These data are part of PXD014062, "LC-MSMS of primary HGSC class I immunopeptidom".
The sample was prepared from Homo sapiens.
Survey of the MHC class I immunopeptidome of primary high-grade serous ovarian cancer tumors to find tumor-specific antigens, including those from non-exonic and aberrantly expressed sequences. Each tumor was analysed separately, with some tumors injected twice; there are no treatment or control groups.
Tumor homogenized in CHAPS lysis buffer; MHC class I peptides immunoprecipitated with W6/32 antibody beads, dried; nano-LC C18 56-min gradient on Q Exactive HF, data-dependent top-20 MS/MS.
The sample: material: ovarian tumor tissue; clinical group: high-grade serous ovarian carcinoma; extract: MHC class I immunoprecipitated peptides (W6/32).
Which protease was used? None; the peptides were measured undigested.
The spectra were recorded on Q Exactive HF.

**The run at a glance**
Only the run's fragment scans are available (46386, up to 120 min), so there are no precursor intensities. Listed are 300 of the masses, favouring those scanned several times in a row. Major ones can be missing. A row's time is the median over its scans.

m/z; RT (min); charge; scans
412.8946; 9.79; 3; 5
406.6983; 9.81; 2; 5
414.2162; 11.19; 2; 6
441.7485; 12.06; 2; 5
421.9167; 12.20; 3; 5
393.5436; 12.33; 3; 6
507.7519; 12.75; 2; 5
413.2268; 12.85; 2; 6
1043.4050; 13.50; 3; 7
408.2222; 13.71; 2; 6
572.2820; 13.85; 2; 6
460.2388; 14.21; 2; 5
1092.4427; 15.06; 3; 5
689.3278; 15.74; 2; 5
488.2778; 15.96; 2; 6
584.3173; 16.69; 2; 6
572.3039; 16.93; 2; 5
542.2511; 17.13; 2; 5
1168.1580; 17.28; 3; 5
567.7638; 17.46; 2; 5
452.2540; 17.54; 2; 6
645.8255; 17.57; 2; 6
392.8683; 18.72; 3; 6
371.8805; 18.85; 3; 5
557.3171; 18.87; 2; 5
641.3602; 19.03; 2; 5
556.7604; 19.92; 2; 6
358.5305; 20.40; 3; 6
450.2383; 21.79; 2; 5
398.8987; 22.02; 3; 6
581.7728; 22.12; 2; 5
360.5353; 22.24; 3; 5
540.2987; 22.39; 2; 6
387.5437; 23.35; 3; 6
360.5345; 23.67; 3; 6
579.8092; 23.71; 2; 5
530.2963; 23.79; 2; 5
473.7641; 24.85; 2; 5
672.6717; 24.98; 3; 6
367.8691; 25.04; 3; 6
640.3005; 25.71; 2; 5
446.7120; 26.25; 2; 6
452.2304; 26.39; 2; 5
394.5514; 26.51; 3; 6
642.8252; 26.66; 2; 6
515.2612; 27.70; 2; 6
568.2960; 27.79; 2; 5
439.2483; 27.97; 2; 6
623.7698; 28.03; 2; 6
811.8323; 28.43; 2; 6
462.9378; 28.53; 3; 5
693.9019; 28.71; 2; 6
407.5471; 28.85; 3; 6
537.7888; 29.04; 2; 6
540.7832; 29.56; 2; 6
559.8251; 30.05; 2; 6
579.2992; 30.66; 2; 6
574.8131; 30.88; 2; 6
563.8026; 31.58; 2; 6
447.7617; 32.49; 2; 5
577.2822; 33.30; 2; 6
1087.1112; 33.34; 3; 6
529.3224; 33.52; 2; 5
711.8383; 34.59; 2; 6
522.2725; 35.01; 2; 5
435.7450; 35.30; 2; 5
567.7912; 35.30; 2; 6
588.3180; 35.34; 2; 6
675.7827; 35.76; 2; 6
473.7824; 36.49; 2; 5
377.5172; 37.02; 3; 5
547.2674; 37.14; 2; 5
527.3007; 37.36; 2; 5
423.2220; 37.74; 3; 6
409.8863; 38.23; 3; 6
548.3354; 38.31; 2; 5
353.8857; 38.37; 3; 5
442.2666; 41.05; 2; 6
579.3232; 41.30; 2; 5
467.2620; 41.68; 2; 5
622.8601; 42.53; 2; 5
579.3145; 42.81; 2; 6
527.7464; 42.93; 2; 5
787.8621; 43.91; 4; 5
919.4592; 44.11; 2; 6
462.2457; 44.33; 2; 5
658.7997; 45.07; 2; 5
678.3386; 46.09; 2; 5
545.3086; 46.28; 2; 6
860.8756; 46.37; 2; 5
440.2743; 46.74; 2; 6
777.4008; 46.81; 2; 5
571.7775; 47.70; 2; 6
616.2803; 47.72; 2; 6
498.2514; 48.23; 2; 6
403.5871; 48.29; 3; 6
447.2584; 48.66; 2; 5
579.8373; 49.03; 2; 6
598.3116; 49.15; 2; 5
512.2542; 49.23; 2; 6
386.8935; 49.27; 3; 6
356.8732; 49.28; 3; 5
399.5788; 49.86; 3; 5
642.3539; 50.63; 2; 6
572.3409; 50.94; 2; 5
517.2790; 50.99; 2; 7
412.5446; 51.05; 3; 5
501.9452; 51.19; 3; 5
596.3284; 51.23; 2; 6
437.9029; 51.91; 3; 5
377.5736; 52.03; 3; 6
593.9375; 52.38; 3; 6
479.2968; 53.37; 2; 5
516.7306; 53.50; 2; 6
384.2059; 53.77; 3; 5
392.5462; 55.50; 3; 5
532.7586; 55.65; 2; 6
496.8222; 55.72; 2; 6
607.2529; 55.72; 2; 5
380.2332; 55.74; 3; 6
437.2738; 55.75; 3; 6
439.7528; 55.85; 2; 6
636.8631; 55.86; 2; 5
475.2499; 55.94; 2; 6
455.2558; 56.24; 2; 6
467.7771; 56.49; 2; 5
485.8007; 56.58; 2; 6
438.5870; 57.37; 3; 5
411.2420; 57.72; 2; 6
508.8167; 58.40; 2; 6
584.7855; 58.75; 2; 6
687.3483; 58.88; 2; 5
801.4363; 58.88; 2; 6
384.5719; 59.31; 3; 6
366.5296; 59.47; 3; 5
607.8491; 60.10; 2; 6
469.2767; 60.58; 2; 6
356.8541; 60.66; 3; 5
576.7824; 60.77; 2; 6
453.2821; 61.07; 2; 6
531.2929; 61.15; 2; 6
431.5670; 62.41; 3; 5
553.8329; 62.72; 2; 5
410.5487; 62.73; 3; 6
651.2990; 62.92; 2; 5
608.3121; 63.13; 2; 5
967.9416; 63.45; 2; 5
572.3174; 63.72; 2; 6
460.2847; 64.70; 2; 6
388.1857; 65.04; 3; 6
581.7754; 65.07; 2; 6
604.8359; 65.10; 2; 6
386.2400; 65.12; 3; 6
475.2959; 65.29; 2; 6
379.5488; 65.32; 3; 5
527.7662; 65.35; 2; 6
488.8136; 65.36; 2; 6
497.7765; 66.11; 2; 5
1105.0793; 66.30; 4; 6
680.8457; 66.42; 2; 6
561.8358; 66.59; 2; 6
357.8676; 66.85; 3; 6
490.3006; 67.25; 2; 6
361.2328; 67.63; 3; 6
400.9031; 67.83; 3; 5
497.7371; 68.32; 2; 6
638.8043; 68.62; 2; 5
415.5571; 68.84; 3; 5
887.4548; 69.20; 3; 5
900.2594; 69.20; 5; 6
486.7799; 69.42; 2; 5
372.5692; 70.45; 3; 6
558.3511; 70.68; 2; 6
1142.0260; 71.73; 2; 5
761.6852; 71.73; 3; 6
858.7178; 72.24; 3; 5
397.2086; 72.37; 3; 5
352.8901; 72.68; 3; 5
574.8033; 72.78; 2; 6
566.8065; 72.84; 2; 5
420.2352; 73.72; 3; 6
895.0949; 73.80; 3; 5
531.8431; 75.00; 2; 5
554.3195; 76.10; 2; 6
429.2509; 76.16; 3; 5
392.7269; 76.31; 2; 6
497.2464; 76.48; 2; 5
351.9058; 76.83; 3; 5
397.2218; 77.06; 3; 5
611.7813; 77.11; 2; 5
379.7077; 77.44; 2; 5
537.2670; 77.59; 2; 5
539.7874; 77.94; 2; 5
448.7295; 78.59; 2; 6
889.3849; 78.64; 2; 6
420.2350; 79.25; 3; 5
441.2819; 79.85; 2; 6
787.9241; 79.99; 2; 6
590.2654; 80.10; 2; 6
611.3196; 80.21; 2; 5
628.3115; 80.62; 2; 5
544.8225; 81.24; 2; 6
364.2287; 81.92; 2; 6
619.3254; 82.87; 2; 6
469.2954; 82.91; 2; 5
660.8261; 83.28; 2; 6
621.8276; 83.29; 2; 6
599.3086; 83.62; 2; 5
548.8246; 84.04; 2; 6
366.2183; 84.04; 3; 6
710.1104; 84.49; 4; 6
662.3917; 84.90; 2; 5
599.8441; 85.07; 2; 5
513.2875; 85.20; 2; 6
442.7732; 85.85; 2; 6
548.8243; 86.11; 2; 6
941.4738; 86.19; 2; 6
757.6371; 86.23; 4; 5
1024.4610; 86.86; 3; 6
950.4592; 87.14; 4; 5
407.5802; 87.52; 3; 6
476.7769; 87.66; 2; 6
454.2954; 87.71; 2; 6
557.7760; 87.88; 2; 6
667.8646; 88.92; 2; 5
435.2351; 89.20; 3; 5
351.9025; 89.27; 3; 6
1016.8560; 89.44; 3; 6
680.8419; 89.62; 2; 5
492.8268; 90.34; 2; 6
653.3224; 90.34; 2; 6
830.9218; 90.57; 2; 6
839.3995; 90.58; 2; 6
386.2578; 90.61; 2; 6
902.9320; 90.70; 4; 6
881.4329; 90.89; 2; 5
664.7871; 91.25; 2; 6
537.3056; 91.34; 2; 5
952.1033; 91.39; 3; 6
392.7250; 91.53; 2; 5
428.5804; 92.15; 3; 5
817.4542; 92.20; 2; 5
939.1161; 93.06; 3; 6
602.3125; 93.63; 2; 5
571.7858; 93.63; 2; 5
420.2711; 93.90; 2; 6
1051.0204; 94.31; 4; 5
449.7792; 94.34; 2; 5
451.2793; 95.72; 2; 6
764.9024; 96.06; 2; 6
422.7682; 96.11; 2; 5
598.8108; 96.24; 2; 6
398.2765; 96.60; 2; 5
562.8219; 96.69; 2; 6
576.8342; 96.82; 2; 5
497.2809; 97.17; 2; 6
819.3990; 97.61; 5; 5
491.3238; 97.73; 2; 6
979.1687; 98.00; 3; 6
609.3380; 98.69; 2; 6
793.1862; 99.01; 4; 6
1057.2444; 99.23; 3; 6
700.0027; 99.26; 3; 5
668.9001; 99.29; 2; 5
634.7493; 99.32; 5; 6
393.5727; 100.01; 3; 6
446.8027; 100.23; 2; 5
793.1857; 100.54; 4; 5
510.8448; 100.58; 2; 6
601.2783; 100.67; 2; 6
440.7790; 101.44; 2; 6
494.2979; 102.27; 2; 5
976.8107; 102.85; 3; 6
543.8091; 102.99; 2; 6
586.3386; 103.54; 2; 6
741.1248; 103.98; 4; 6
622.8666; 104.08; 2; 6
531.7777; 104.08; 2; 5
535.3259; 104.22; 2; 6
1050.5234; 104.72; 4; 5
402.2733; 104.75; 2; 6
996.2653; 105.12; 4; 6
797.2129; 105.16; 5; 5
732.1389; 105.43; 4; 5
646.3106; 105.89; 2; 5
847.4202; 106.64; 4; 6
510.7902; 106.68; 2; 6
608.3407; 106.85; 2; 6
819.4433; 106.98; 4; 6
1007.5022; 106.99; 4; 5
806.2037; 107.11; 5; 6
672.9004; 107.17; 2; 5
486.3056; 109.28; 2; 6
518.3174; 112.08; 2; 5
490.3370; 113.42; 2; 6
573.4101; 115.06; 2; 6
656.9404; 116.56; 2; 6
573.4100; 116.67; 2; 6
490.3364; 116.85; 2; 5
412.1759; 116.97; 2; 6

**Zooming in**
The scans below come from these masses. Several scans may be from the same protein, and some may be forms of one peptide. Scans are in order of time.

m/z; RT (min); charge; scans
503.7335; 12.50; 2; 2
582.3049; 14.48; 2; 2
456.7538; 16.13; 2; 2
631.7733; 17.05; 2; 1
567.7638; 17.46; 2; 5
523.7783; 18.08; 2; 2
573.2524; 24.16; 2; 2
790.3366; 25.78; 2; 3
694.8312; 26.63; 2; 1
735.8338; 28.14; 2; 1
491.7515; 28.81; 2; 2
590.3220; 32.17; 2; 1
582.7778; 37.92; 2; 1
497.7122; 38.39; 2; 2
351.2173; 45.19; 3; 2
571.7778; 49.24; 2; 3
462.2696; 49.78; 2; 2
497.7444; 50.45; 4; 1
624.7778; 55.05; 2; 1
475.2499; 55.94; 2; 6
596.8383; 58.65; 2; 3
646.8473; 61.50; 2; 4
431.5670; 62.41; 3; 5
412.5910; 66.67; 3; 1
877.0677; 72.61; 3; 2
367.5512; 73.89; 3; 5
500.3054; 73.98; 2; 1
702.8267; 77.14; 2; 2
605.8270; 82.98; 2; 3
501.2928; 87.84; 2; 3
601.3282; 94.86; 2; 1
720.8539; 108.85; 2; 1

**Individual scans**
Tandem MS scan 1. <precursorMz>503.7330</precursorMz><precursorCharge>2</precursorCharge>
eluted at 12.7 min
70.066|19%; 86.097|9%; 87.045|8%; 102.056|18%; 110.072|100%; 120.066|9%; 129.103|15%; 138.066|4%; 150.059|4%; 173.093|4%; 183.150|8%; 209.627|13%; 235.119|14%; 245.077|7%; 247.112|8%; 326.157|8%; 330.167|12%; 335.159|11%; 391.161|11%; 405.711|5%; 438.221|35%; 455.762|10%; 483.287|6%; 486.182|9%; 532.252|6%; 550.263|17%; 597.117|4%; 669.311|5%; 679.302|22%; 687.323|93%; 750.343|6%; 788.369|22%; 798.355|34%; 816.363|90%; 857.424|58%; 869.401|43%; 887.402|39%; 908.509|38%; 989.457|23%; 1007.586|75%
Call: HPISDHEAT
Confidence in the match: 50%
Alternatives: HPLSDHEAT (50%)
Mass alone cannot separate the I and L versions.
Peak identities (best match):
y1 120.07
y8 869.40
b2 235.12
b5 550.26
b6 687.32
b7 816.36
b8 887.40
y1-H2O 102.06
y2-H2O 173.09
b5-H2O 532.25
b6-H2O 669.31
b6-H2O++ 335.16
b7-H2O 798.36
a7 788.37
PISDHE internal 679.30
imm(P) 70.07
imm(L/I) 86.10
imm(H) 110.07

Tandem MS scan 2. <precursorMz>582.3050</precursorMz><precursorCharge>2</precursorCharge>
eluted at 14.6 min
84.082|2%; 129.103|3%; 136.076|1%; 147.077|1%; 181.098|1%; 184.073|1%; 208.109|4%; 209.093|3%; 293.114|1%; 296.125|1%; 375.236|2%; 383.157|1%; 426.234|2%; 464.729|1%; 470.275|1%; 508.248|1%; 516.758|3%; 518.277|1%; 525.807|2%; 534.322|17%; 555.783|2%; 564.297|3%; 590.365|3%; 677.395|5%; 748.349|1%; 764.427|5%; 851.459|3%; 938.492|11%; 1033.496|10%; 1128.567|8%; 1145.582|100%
Call: QPSSSSSKRSL
Confidence in the match: 99%
Alternatives: none
Peak identities:
y3 375.24
y5 590.37
y6 677.40
y7 764.43
y8 851.46
y8++ 426.23
y9 938.49
y10++ 518.28
b10++ 516.76
b2-H2O 208.11
b2-NH3 209.09
b3-NH3 296.13
b4-NH3 383.16
b9-NH3++ 464.73
b10-NH3++ 508.25
imm(K-NH3) 84.08

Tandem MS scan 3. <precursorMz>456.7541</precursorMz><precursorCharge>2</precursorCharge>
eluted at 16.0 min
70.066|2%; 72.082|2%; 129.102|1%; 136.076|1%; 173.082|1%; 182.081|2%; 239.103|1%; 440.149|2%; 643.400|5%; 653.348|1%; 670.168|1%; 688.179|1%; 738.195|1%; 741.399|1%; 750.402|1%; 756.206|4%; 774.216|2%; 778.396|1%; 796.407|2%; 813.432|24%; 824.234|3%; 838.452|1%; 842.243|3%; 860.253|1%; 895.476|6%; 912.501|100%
Call: GPDRARAAV
Confidence in the match: 90%
Alternatives: none
Peak identities:
y6 643.40
b6 653.35
y7-NH3 741.40
y8-NH3 838.45
b8-NH3 778.40
precursor 912.50
imm(P) 70.07
imm(V) 72.08

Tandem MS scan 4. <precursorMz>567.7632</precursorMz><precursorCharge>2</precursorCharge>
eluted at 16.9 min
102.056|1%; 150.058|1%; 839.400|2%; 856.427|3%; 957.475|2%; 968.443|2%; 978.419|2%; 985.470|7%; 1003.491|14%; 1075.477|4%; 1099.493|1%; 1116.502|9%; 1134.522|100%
Call: RPRSETEEM
Confidence in the match: 90%
Alternatives: none
Peak identities:
y1 150.06
y8 978.42
b7 856.43
b8 985.47
b7-NH3 839.40
b8-NH3 968.44
a8 957.48
precursor 1134.52
imm(E) 102.06

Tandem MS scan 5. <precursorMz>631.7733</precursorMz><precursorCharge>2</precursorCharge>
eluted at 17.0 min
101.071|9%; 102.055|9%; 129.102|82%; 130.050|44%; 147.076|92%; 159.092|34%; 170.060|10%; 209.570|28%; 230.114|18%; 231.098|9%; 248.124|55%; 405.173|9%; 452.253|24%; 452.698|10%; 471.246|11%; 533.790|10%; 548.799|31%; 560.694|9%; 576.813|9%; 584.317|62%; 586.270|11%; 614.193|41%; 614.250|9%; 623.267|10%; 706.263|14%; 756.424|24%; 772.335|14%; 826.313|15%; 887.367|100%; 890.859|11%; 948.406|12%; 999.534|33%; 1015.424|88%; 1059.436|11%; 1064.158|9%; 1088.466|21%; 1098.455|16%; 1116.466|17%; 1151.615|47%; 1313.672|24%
Call: WQRDGEDQTQ
Confidence in the match: 99%
Alternatives: none
Peak identities:
y1 147.08
y2 248.12
y8 948.41
b3 471.25
b4 586.27
b6 772.34
b7 887.37
b8 1015.42
b9 1116.47
y1-NH3 130.05
y2-H2O 230.11
y2-NH3 231.10
y9-NH3 1059.44
b9-H2O 1098.46
precursor-NH3++ 623.27
imm(Q) 101.07
imm(E) 102.06
imm(W) 159.09

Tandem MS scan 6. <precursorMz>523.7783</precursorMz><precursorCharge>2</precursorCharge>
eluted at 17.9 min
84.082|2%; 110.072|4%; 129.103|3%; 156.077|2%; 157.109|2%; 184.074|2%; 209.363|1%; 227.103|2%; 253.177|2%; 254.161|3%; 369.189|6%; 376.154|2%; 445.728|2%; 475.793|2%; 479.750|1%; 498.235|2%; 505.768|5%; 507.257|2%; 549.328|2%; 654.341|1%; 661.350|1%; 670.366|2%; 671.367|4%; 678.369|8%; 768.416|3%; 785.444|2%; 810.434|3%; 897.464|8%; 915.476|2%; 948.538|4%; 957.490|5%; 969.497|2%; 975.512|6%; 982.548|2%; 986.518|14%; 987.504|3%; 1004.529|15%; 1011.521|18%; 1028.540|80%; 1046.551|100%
Call: RPDERRFA
Confidence in the match: 90%
Alternatives: none
Peak identities:
y4 549.33
y5 678.37
y7++ 445.73
b2 254.16
b3 369.19
b4 498.24
b5 654.34
b6 810.43
b7 957.49
y5-NH3 661.35
precursor 1046.55

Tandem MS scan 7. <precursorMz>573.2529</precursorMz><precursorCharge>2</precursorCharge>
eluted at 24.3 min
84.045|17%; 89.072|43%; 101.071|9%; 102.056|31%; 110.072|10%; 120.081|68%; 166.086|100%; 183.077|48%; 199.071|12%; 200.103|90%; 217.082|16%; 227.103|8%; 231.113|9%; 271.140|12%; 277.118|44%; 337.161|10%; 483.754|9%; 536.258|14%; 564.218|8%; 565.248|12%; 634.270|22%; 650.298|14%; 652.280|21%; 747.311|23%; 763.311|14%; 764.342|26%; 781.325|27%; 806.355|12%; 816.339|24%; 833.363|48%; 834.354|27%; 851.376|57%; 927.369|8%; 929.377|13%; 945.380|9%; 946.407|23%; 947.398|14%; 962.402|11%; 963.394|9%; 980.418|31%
Call: AQAQHNNSEF
Confidence in the match: 99%
Alternatives: none
Peak identities:
y1 166.09
y6 747.31
y8 946.41
b2 200.10
b3 271.14
b5 536.26
b6 650.30
b7 764.34
b8 851.38
b9 980.42
y2-H2O 277.12
y8-NH3 929.38
b2-NH3 183.08
b8-H2O 833.36
b8-NH3 834.35
b9-H2O 962.40
b9-NH3 963.39
SE-H2O internal 199.07
SE internal 217.08
AQH internal 337.16
imm(E-H2O) 84.05
imm(Q) 101.07
imm(E) 102.06
imm(H) 110.07
imm(F) 120.08

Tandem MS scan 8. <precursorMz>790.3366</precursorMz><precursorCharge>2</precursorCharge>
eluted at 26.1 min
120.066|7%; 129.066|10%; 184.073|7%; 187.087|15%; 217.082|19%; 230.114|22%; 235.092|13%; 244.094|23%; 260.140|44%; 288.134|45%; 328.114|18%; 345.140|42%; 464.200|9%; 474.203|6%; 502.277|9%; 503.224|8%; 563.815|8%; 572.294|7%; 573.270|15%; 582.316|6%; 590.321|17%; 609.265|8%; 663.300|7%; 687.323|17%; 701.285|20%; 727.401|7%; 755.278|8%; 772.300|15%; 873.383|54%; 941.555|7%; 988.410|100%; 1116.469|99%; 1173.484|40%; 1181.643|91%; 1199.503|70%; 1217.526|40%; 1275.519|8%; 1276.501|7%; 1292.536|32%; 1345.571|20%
Call: TWQRDGEDQTQDT
Confidence in the match: 99%
Alternatives: none
Peak identities:
y1 120.07
y2 235.09
y4 464.20
y11 1292.54
b2 288.13
b4 572.29
b5 687.32
b7 873.38
b8 988.41
b9 1116.47
b10 1217.53
b10++ 609.27
b11 1345.57
y2-H2O 217.08
y3-H2O 345.14
y11-NH3 1275.52
b10-H2O 1199.50
a2 260.14
QT internal 230.11
DQ internal 244.09

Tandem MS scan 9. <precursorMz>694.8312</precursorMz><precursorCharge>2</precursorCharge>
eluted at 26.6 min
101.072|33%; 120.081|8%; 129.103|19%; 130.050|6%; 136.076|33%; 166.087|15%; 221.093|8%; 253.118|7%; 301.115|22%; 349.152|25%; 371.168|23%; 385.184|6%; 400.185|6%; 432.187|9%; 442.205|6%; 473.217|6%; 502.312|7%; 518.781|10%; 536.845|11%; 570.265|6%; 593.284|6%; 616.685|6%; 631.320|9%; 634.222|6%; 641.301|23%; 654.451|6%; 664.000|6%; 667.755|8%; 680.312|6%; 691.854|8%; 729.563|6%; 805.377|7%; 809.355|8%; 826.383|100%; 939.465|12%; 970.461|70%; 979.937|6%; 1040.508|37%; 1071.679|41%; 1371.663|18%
Call: YGQTLGQAQAHSQ
Confidence in the match: 99%
Alternatives: none
Peak identities:
y3 371.17
y4 442.21
y5 570.27
y6 641.30
y7++ 385.18
y8 826.38
y9 939.47
y10 1040.51
b2 221.09
b3 349.15
y1-NH3 130.05
y8-NH3 809.36
b4-H2O 432.19
imm(Q) 101.07
imm(Y) 136.08

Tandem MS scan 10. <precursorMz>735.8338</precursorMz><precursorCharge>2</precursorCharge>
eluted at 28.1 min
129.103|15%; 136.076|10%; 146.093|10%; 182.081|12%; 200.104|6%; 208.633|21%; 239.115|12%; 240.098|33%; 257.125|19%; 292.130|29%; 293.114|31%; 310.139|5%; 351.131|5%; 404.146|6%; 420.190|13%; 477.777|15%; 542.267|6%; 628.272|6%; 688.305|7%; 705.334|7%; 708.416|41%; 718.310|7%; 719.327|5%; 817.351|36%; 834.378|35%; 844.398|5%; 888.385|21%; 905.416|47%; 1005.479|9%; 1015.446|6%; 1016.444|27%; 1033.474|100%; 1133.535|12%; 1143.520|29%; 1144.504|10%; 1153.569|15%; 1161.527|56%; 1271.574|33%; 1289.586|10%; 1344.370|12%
Call: QQREYEAQQQY
Confidence in the match: 99%
Alternatives: none
Peak identities:
y1 182.08
y2 310.14
b2 257.13
b4 542.27
b5 705.33
b6 834.38
b7 905.42
b8 1033.47
b9 1161.53
b10 1289.59
y2-H2O 292.13
y2-NH3 293.11
y3-H2O 420.19
b2-H2O 239.12
b2-NH3 240.10
b5-NH3 688.31
b6-NH3 817.35
b7-NH3 888.39
b8-H2O 1015.45
b8-NH3 1016.44
b9-H2O 1143.52
b9-NH3 1144.50
b10-H2O 1271.57
a8 1005.48
a9 1133.54
AQ internal 200.10
imm(Y) 136.08

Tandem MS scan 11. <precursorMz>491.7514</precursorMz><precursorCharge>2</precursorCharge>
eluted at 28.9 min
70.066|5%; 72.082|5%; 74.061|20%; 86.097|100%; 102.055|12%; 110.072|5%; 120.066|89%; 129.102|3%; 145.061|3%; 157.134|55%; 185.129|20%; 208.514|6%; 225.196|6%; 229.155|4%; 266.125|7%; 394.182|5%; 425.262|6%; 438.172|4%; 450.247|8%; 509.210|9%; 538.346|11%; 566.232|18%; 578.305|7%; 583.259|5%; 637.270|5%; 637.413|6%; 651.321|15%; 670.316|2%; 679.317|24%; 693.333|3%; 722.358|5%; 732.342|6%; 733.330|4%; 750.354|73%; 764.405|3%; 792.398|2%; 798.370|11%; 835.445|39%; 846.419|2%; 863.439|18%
Call: ALAGHQDGIT
Confidence in the match: 99%
Alternatives: none
Peak identities:
y1 120.07
y6 670.32
y8 798.37
b2 185.13
b5 450.25
b6 578.31
b7 693.33
b8 750.35
b9 863.44
y1-H2O 102.06
b8-H2O 732.34
b8-NH3 733.33
b9-NH3 846.42
a2 157.13
a8 722.36
a9 835.45
HQ internal 266.13
AGHQ internal 394.18
GHQD internal 438.17
imm(T) 74.06
imm(L/I) 86.10
imm(H) 110.07

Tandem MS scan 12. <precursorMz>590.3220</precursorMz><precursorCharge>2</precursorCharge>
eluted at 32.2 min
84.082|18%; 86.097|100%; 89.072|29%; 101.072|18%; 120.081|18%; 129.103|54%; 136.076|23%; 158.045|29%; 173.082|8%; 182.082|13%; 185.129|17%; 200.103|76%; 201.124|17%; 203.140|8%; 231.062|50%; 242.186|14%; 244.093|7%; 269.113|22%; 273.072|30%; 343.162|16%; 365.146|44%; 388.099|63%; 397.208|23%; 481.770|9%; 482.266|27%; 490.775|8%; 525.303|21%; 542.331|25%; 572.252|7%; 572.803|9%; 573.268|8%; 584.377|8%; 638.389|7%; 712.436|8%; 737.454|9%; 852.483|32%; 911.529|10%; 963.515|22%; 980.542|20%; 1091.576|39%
Call: AQQDVLKKSY
Confidence in the match: 99%
Alternatives: none
Peak identities:
y1 182.08
y2 269.11
y3 397.21
y4 525.30
y5 638.39
y6 737.45
y7 852.48
y8 980.54
y8++ 490.78
b2 200.10
b8 911.53
y8-NH3 963.52
y8-H2O++ 481.77
y8-NH3++ 482.27
y9-NH3 1091.58
LK internal 242.19
QD internal 244.09
QDV internal 343.16
imm(K-NH3) 84.08
imm(L/I) 86.10
imm(Q) 101.07
imm(Y) 136.08

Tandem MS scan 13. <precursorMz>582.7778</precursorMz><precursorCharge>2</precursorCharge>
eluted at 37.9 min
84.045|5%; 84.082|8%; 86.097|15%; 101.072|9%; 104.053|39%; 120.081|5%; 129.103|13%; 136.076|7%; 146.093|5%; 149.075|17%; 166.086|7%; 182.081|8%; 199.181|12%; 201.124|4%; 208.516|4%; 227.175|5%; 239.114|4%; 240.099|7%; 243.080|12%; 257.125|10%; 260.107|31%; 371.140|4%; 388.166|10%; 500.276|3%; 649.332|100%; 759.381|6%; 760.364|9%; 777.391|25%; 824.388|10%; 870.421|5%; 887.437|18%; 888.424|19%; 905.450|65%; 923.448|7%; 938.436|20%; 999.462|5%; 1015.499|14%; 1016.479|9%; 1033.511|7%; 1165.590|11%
Call: MQQQPTREF
Confidence in the match: 99%
Alternatives: none
Peak identities:
y1 166.09
y5 649.33
y6 777.39
y7 905.45
y8 1033.51
b2 260.11
b3 388.17
b7 870.42
b8 999.46
y6-H2O 759.38
y6-NH3 760.36
y7-H2O 887.44
y7-NH3 888.42
y8-H2O 1015.50
y8-NH3 1016.48
b2-NH3 243.08
b3-NH3 371.14
QQ internal 257.13
imm(E-H2O) 84.05
imm(Q) 101.07
imm(M) 104.05
imm(F) 120.08

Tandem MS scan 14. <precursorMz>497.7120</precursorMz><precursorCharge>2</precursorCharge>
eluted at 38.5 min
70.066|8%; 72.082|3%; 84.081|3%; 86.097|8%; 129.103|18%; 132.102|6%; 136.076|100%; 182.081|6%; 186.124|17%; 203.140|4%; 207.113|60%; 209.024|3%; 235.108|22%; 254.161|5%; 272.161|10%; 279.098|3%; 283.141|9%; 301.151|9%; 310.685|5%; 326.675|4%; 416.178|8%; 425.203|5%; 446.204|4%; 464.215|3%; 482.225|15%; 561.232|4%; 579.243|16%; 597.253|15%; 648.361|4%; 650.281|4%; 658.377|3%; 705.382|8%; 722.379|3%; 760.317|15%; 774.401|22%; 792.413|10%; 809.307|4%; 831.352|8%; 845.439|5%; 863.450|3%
Call: YAYDGKDY
Confidence in the match: 99%
Alternatives: none
Peak identities:
y1 182.08
y3 425.20
y4 482.23
y5 597.25
y6 760.32
y7 831.35
y7++ 416.18
b2 235.11
y2-H2O 279.10
y4-H2O 464.22
y5-H2O 579.24
a2 207.11
GK internal 186.12
DGK internal 301.15
imm(K-NH3) 84.08
imm(Y) 136.08

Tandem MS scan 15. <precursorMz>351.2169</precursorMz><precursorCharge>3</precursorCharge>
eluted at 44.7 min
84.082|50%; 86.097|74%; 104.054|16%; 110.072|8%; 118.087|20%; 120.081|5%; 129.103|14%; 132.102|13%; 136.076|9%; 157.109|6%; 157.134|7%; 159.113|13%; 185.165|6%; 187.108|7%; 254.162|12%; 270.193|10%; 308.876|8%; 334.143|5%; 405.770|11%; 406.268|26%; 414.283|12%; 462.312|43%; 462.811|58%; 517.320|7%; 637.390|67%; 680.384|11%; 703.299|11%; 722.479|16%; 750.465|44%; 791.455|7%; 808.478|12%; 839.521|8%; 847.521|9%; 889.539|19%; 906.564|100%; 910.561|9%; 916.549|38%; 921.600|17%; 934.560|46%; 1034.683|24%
Call: RPVQRLPSV
Confidence in the match: 98%
Alternatives: none
Peak identities:
y1 118.09
b2 254.16
b5 637.39
b6 750.47
b7 847.52
b8 934.56
y2-H2O 187.11
b8-H2O 916.55
a6 722.48
a8 906.56
imm(L/I) 86.10

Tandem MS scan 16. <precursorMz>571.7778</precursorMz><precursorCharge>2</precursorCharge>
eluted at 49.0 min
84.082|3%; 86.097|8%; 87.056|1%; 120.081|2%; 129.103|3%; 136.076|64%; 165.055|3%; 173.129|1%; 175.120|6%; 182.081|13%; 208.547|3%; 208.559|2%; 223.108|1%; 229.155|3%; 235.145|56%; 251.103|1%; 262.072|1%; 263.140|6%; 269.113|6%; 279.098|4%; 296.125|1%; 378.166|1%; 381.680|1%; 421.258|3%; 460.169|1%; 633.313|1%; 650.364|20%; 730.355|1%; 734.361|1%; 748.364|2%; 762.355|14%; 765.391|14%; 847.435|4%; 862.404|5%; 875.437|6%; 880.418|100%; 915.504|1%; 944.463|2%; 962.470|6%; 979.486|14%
Call: YVDDTQFVR
Confidence in the match: 99%
Alternatives: none
Peak identities:
y1 175.12
y3 421.26
y5 650.36
y6 765.39
y7 880.42
y8 979.49
b2 263.14
b3 378.17
y6-NH3 748.36
y7-H2O 862.40
a2 235.15
DDTQ internal 460.17
imm(F) 120.08
imm(Y) 136.08

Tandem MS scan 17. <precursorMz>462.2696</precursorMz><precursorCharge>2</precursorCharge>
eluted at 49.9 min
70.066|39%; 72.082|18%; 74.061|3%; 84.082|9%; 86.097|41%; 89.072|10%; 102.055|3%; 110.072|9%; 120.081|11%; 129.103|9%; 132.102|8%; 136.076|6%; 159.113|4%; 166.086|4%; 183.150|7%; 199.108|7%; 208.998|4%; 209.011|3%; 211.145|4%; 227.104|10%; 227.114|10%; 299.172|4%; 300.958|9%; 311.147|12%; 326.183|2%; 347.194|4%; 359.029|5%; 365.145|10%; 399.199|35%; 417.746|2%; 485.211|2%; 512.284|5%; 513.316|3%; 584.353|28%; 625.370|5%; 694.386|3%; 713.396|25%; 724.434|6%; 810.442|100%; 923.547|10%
Call: LPEAGRPAL
Confidence in the match: 98%
Alternatives: none
Peak identities:
y1 132.10
y5 513.32
y6 584.35
y7 713.40
y8 810.44
b2 211.15
a2 183.15
PE-CO internal 199.11
PE internal 227.10
imm(P) 70.07
imm(L/I) 86.10
imm(E) 102.06

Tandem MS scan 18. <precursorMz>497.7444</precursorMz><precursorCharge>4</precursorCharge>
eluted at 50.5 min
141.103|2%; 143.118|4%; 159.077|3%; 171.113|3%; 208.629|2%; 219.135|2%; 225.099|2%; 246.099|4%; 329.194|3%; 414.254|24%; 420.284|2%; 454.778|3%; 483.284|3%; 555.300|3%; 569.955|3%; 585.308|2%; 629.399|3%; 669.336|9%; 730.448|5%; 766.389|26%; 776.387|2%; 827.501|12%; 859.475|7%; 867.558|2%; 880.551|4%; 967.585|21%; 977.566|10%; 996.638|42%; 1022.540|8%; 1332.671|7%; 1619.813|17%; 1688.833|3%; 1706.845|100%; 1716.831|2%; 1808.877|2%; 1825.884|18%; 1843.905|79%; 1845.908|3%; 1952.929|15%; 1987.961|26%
Call: GSHSMRYFYTSVSRPGR
Confidence in the match: 99%
Alternatives: none
Peak identities:
y3 329.19
y8 859.48
y9 1022.54
y10++ 585.31
y11 1332.67
y13 1619.81
y14 1706.85
y15 1843.91
y5-NH3 555.30
y14-H2O 1688.83
y15-H2O 1825.88
precursor 1987.96
SH internal 225.10

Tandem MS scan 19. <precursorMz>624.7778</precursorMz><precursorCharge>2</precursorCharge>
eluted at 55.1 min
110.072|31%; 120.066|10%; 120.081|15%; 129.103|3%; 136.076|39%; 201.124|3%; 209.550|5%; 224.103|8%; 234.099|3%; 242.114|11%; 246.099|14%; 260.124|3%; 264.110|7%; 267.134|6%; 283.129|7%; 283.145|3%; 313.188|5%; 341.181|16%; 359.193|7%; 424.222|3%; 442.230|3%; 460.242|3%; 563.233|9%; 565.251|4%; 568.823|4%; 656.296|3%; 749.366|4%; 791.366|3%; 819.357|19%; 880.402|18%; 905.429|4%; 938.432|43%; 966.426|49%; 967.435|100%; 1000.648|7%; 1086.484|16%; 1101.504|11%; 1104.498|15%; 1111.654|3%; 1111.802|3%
Against scan 18, this peptide measures about 739.41 Da lighter. Moved by the same mass: scan 18's y8 to 120.07 (y1 here), y9 to 283.13 (y2 here), y13 to 880.40 (y6 here), y14 to 967.44 (y7 here), y15 to 1104.50 (y8 here).
Call: GSHSMRYFYT
Confidence in the match: 99%
Alternatives: none
Peak identities:
y1 120.07
y2 283.13
y5 749.37
y6 880.40
y7 967.44
y8 1104.50
b6 656.30
b7 819.36
b8 966.43
b9++ 565.25
y8-H2O 1086.48
b3-H2O 264.11
a7 791.37
a8 938.43
imm(H) 110.07
imm(F) 120.08
imm(Y) 136.08

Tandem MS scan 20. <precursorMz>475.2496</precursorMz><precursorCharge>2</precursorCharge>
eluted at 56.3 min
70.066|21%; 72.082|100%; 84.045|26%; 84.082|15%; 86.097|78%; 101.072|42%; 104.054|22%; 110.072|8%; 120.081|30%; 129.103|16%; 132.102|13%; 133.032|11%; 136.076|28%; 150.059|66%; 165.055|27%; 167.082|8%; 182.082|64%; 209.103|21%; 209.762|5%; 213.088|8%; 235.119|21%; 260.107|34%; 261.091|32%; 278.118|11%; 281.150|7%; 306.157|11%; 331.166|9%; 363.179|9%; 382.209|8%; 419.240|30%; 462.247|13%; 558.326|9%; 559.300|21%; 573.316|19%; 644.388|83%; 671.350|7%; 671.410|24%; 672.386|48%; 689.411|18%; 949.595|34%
Call: LPHAPGVQM
Confidence in the match: 90%
Alternatives: none
Peak identities:
y1 150.06
y2 278.12
b4 419.24
b6 573.32
b7 672.39
y2-H2O 260.11
y2-NH3 261.09
a7 644.39
HA internal 209.10
PH internal 235.12
PHA internal 306.16
HAPG internal 363.18
PGVQ internal 382.21
PHAPGV internal 559.30
imm(P) 70.07
imm(V) 72.08
imm(Q-NH3) 84.05
imm(L/I) 86.10
imm(Q) 101.07
imm(M) 104.05
imm(H) 110.07

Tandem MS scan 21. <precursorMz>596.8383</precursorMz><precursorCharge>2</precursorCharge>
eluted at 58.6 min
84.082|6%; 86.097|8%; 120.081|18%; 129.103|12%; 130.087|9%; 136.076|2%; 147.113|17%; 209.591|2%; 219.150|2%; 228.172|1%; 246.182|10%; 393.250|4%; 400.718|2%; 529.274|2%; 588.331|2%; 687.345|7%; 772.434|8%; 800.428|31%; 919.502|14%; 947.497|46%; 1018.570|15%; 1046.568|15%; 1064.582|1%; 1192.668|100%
Call: GSLRDSALFVK
Confidence in the match: 99%
Alternatives: none
Peak identities:
y1 147.11
y2 246.18
y3 393.25
b5 529.27
b7 687.35
b8 800.43
b8++ 400.72
b9 947.50
b10 1046.57
y1-H2O 129.10
y1-NH3 130.09
y2-H2O 228.17
a8 772.43
a9 919.50
a10 1018.57
precursor-NH3++ 588.33
precursor 1192.67
imm(K-NH3) 84.08
imm(L/I) 86.10
imm(F) 120.08

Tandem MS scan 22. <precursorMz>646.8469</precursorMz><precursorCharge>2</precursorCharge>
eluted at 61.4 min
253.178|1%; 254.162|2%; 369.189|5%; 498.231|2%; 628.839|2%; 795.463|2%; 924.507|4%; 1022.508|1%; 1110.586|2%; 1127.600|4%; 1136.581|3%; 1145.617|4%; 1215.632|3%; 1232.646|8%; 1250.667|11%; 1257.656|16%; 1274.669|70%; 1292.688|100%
Relative to scan 6, the neutral mass is about 246.14 Da heavier. Recurring here: that scan's b2, b3 and b4. Moved by the same mass: that scan's y4 to 795.46 (y6 here), y5 to 924.51 (y7 here).
Call: RPDERRFAVF
Confidence in the match: 90%
Alternatives: none
Peak identities:
y6 795.46
y7 924.51
y9 1136.58
b2 254.16
b3 369.19
b4 498.23
b9 1127.60
y8-NH3 1022.51
b9-NH3 1110.59
precursor 1292.69

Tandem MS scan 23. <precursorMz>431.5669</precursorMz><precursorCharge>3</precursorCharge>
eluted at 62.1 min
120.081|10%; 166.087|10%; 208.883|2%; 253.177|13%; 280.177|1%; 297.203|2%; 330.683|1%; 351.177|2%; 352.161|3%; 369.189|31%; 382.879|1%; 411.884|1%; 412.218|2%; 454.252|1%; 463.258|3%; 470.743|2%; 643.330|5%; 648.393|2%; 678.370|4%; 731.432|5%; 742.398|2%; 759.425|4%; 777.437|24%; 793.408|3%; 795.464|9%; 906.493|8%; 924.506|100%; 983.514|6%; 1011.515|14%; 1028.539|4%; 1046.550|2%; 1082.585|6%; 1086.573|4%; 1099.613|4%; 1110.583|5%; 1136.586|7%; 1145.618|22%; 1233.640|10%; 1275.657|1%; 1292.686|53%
Same neutral mass as scan 22, in a different charge state. The peaks in common include that scan's b3, y6, y7 and y9.
Call: RPDERRFAVF
Confidence in the match: 99%
Alternatives: none
Peak identities:
y1 166.09
y6 795.46
y7 924.51
y9 1136.59
b3 369.19
b8 1028.54
y7-H2O 906.49
b3-H2O 351.18
b3-NH3 352.16
b6-NH3 793.41
b7-NH3++ 470.74
b8-NH3 1011.52
b9-NH3 1110.58
precursor 1292.69
imm(F) 120.08

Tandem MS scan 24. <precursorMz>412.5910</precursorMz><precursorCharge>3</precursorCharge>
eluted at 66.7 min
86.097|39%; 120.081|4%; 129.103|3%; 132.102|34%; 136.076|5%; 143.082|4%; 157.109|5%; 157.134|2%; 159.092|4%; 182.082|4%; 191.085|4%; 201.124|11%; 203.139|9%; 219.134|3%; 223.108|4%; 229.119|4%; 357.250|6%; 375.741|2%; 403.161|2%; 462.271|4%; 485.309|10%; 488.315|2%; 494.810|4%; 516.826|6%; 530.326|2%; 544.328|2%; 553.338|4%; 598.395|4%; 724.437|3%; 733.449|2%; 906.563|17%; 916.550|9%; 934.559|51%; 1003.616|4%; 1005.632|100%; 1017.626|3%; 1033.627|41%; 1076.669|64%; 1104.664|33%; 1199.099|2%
Call: RPVQRLPSVAL
Confidence in the match: 90%
Alternatives: none
Peak identities:
y1 132.10
y2 203.14
b6++ 375.74
b8 934.56
b9 1033.63
b10 1104.66
b6-NH3 733.45
b8-H2O 916.55
b10-NH3++ 544.33
a8 906.56
a9 1005.63
a10 1076.67
imm(L/I) 86.10

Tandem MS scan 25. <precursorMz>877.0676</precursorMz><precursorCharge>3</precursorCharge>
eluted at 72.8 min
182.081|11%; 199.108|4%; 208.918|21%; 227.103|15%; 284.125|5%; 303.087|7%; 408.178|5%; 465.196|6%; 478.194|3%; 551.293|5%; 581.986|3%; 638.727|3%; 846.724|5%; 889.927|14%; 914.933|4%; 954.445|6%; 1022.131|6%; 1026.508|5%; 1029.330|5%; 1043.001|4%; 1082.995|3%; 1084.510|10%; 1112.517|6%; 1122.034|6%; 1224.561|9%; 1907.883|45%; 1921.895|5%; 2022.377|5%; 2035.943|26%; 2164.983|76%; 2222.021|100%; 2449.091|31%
Call: DSDAASPREEPRAPWIEQEGPEY
Confidence in the match: 90%
Alternatives: none
Peak identities:
y1 182.08
y3 408.18
y4 465.20
b16++ 889.93
b17 1907.88
b17++ 954.45
b18 2035.94
b19 2164.98
b19++ 1083.00
b20 2222.02
b22++ 1224.56
y19-NH3++ 1112.52
EP-CO internal 199.11
EP internal 227.10
EGP internal 284.13

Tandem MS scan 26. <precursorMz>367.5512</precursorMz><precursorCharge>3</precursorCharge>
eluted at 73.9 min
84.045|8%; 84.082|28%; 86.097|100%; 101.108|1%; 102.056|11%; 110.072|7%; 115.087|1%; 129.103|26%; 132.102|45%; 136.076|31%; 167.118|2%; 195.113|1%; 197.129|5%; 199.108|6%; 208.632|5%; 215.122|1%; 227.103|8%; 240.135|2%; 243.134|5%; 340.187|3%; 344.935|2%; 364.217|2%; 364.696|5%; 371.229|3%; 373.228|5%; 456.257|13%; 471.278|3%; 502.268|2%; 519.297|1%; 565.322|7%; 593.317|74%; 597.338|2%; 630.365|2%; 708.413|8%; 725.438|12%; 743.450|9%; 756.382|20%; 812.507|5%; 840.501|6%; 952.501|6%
Call: KMLEKLPEL
Confidence in the match: 99%
Alternatives: none
Peak identities:
y1 132.10
y4 471.28
b3 373.23
b4 502.27
b5 630.37
b6 743.45
b7 840.50
y2-H2O 243.13
y3-H2O 340.19
b6-H2O 725.44
a1 101.11
a7 812.51
PE-CO internal 199.11
PE internal 227.10
LEK internal 371.23
imm(E-H2O) 84.05
imm(K-NH3) 84.08
imm(L/I) 86.10
imm(E) 102.06

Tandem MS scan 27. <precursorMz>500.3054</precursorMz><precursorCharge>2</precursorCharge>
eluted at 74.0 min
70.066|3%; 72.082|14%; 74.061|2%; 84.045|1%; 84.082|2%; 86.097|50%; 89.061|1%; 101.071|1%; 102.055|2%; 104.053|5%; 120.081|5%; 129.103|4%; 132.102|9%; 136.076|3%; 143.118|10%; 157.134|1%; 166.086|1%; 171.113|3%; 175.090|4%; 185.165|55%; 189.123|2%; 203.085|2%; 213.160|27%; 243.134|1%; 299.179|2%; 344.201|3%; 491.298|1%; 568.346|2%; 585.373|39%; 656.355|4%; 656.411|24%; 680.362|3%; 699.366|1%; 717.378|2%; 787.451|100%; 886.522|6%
Call: LVMAPRTVL
Confidence in the match: 99%
Alternatives: none
Peak identities:
y1 132.10
y5 585.37
y6 656.41
y7 787.45
y8 886.52
b2 213.16
b3 344.20
y5-NH3 568.35
a2 185.17
precursor-H2O++ 491.30
MA-CO internal 175.09
MA internal 203.09
imm(P) 70.07
imm(V) 72.08
imm(T) 74.06
imm(L/I) 86.10
imm(M) 104.05

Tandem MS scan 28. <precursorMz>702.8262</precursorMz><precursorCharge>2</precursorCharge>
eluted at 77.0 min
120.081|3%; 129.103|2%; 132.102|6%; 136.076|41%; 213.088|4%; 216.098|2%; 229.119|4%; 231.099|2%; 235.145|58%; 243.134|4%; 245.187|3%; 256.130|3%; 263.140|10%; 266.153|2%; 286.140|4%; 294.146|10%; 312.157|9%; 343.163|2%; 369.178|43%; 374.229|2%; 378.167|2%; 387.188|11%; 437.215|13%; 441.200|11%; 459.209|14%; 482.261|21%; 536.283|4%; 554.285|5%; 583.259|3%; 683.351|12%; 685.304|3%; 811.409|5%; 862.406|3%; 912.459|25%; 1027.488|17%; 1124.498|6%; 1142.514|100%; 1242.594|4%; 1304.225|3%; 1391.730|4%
Against scan 16, this peptide measures about 262.10 Da heavier. The peaks in common include that scan's b2 and b3. Shifted by that mass: that scan's y1 to 437.22 (y3 here), y3 to 683.35 (y5 here), y5 to 912.46 (y7 here), y6 to 1027.49 (y8 here), y7 to 1142.51 (y9 here).
Call: YVDDTQFVRFD
Confidence in the match: 99%
Alternatives: none
Peak identities:
y3 437.22
y4 536.28
y5 683.35
y6 811.41
y7 912.46
y8 1027.49
y9 1142.51
b2 263.14
b3 378.17
y9-H2O 1124.50
a2 235.15
imm(F) 120.08
imm(Y) 136.08

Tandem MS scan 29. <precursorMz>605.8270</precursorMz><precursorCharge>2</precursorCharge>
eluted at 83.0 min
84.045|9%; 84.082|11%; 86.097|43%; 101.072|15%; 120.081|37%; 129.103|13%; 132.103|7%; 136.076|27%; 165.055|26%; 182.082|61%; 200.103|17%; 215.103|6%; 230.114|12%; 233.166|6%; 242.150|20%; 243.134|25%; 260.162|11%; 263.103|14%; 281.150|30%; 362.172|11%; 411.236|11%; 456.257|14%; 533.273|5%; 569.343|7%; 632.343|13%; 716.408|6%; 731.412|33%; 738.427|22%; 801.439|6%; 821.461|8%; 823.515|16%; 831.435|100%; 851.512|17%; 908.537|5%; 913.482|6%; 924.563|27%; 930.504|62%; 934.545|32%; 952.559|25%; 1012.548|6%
Call: AQKQIFDVVY
Confidence in the match: 99%
Alternatives: none
Peak identities:
y1 182.08
y2 281.15
b2 200.10
b4 456.26
b5 569.34
b6 716.41
b7 831.44
b8 930.50
b8-NH3 913.48
b9-NH3 1012.55
DV internal 215.10
QI internal 242.15
FD internal 263.10
FDV internal 362.17
imm(Q-NH3) 84.05
imm(K-NH3) 84.08
imm(L/I) 86.10
imm(Q) 101.07
imm(F) 120.08
imm(Y) 136.08

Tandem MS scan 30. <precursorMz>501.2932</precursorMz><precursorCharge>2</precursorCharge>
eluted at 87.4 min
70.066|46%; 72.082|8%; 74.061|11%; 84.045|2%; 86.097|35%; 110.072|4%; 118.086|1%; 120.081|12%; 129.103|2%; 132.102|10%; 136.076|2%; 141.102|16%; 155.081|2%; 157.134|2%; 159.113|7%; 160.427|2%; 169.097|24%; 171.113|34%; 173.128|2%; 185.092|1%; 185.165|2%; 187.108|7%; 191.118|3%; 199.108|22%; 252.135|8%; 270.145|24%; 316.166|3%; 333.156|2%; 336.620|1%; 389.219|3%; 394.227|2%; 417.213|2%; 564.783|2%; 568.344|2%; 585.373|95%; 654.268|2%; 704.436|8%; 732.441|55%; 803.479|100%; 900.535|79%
Call: TPAFPRSLL
Confidence in the match: 99%
Alternatives: none
Peak identities:
y1 132.10
y5 585.37
y6 732.44
y7 803.48
y8 900.54
b2 199.11
b3 270.15
b4 417.21
y5-NH3 568.34
b3-H2O 252.14
a1 74.06
a2 171.11
a4 389.22
PA-CO internal 141.10
PA internal 169.10
PAF internal 316.17
imm(P) 70.07
imm(L/I) 86.10
imm(F) 120.08

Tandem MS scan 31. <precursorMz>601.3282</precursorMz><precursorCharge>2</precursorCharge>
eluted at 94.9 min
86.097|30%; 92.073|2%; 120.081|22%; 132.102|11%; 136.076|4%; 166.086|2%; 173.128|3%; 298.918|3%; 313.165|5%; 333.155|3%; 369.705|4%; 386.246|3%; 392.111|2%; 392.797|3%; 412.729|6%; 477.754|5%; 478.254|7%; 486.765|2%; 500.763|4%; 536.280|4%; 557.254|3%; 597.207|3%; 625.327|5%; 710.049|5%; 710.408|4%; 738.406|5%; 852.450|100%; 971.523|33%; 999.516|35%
Call: RPSHFLNFAL
Confidence in the match: 99%
Alternatives: none
Peak identities:
y1 132.10
b4 478.25
b5 625.33
b5++ 313.17
b6 738.41
b6++ 369.71
b7 852.45
b8 999.52
a6 710.41
a8 971.52
NFA internal 333.16
imm(L/I) 86.10
imm(F) 120.08

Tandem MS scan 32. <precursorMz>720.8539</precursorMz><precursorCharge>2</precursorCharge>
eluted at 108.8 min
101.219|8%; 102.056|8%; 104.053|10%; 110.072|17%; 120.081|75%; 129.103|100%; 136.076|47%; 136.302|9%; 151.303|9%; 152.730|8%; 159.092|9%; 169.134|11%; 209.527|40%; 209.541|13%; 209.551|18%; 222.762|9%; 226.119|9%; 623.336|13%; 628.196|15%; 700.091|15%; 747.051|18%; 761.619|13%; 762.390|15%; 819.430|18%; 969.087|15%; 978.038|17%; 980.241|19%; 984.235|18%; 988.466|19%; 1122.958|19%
Call: no confident match

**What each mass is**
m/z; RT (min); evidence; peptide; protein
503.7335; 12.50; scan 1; HPISDHEAT (I or L uncertain); HLA-B (or a close relative)
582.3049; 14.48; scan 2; QPSSSSSKRSL; CDC42EP4
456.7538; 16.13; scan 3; GPDRARAAV; CDC42EP4
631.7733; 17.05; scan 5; WQRDGEDQTQ; HLA-B (or a close relative)
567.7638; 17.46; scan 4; RPRSETEEM; KDM3B
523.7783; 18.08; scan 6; RPDERRFA; DCAF11
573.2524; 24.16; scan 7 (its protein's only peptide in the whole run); AQAQHNNSEF; AIDA (rests on one peptide)
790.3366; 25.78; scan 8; TWQRDGEDQTQDT; HLA-B (or a close relative)
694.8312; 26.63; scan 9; YGQTLGQAQAHSQ; FUBP3
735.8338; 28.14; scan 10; QQREYEAQQQY; ABCF3
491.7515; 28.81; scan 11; ALAGHQDGIT; DCAF11
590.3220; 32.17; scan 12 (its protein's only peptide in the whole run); AQQDVLKKSY; CNP (rests on one peptide)
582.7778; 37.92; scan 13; MQQQPTREF; ABCF3
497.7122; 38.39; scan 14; YAYDGKDY; HLA-B (or a close relative)
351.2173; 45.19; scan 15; RPVQRLPSV; ECT2
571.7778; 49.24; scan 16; YVDDTQFVR; HLA-B (or a close relative)
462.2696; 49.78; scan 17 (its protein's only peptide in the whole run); LPEAGRPAL; VWCE (rests on one peptide)
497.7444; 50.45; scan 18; GSHSMRYFYTSVSRPGR; HLA-B
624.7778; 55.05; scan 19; GSHSMRYFYT; HLA-B
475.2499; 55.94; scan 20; LPHAPGVQM; HDAC1 (or a close relative)
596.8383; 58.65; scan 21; GSLRDSALFVK; CDC42EP4
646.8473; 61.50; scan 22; RPDERRFAVF; DCAF11
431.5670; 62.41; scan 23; RPDERRFAVF; DCAF11
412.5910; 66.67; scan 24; RPVQRLPSVAL; ECT2
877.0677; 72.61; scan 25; DSDAASPREEPRAPWIEQEGPEY; HLA-B
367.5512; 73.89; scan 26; KMLEKLPEL; ABCF3
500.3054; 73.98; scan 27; LVMAPRTVL; HLA-B
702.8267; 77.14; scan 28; YVDDTQFVRFD; HLA-B (or a close relative)
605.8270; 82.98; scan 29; AQKQIFDVVY; ECT2
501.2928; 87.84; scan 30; TPAFPRSLL; KDM3B
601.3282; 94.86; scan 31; RPSHFLNFAL; PRPF8
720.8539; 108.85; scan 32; unknown; -

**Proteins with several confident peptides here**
- Scans 1, 5, 8, 14, 16, 18, 19, 25, 27 and 28: 10 peptides of HLA class I histocompatibility antigen, B alpha chain (HLA-B, P01889). These scans cover residues 2-10, 25-41, 51-83, 140-147, 216-224 and 240-252 of its 362 residues. 6 of the peptides could also come from a close relative.
- Scans 2, 3 and 21: 3 peptides of Cdc42 effector protein 4 (CDC42EP4, Q9H3Q1). These scans cover residues 68-78, 104-114 and 327-335 of its 356 residues.
- Scans 4 and 30: 2 peptides of Lysine-specific demethylase 3B (KDM3B, Q7LBC6). These scans cover residues 602-610 and 1063-1071 of its 1761 residues.
- Scans 6, 11, 22 and 23: 3 peptides of DDB1- and CUL4-associated factor 11 (DCAF11, Q8TEB1). These scans cover residues 260-269 and 350-359 of its 546 residues.
- Scans 10, 13 and 26: 3 peptides of ATP-binding cassette sub-family F member 3 (ABCF3, Q9NUQ8). These scans cover residues 320-328, 423-433 and 459-467 of its 709 residues.
- Scans 15, 24 and 29: 3 peptides of Protein ECT2 (ECT2, Q9H8V3). These scans cover residues 595-605 and 647-656 of its 914 residues.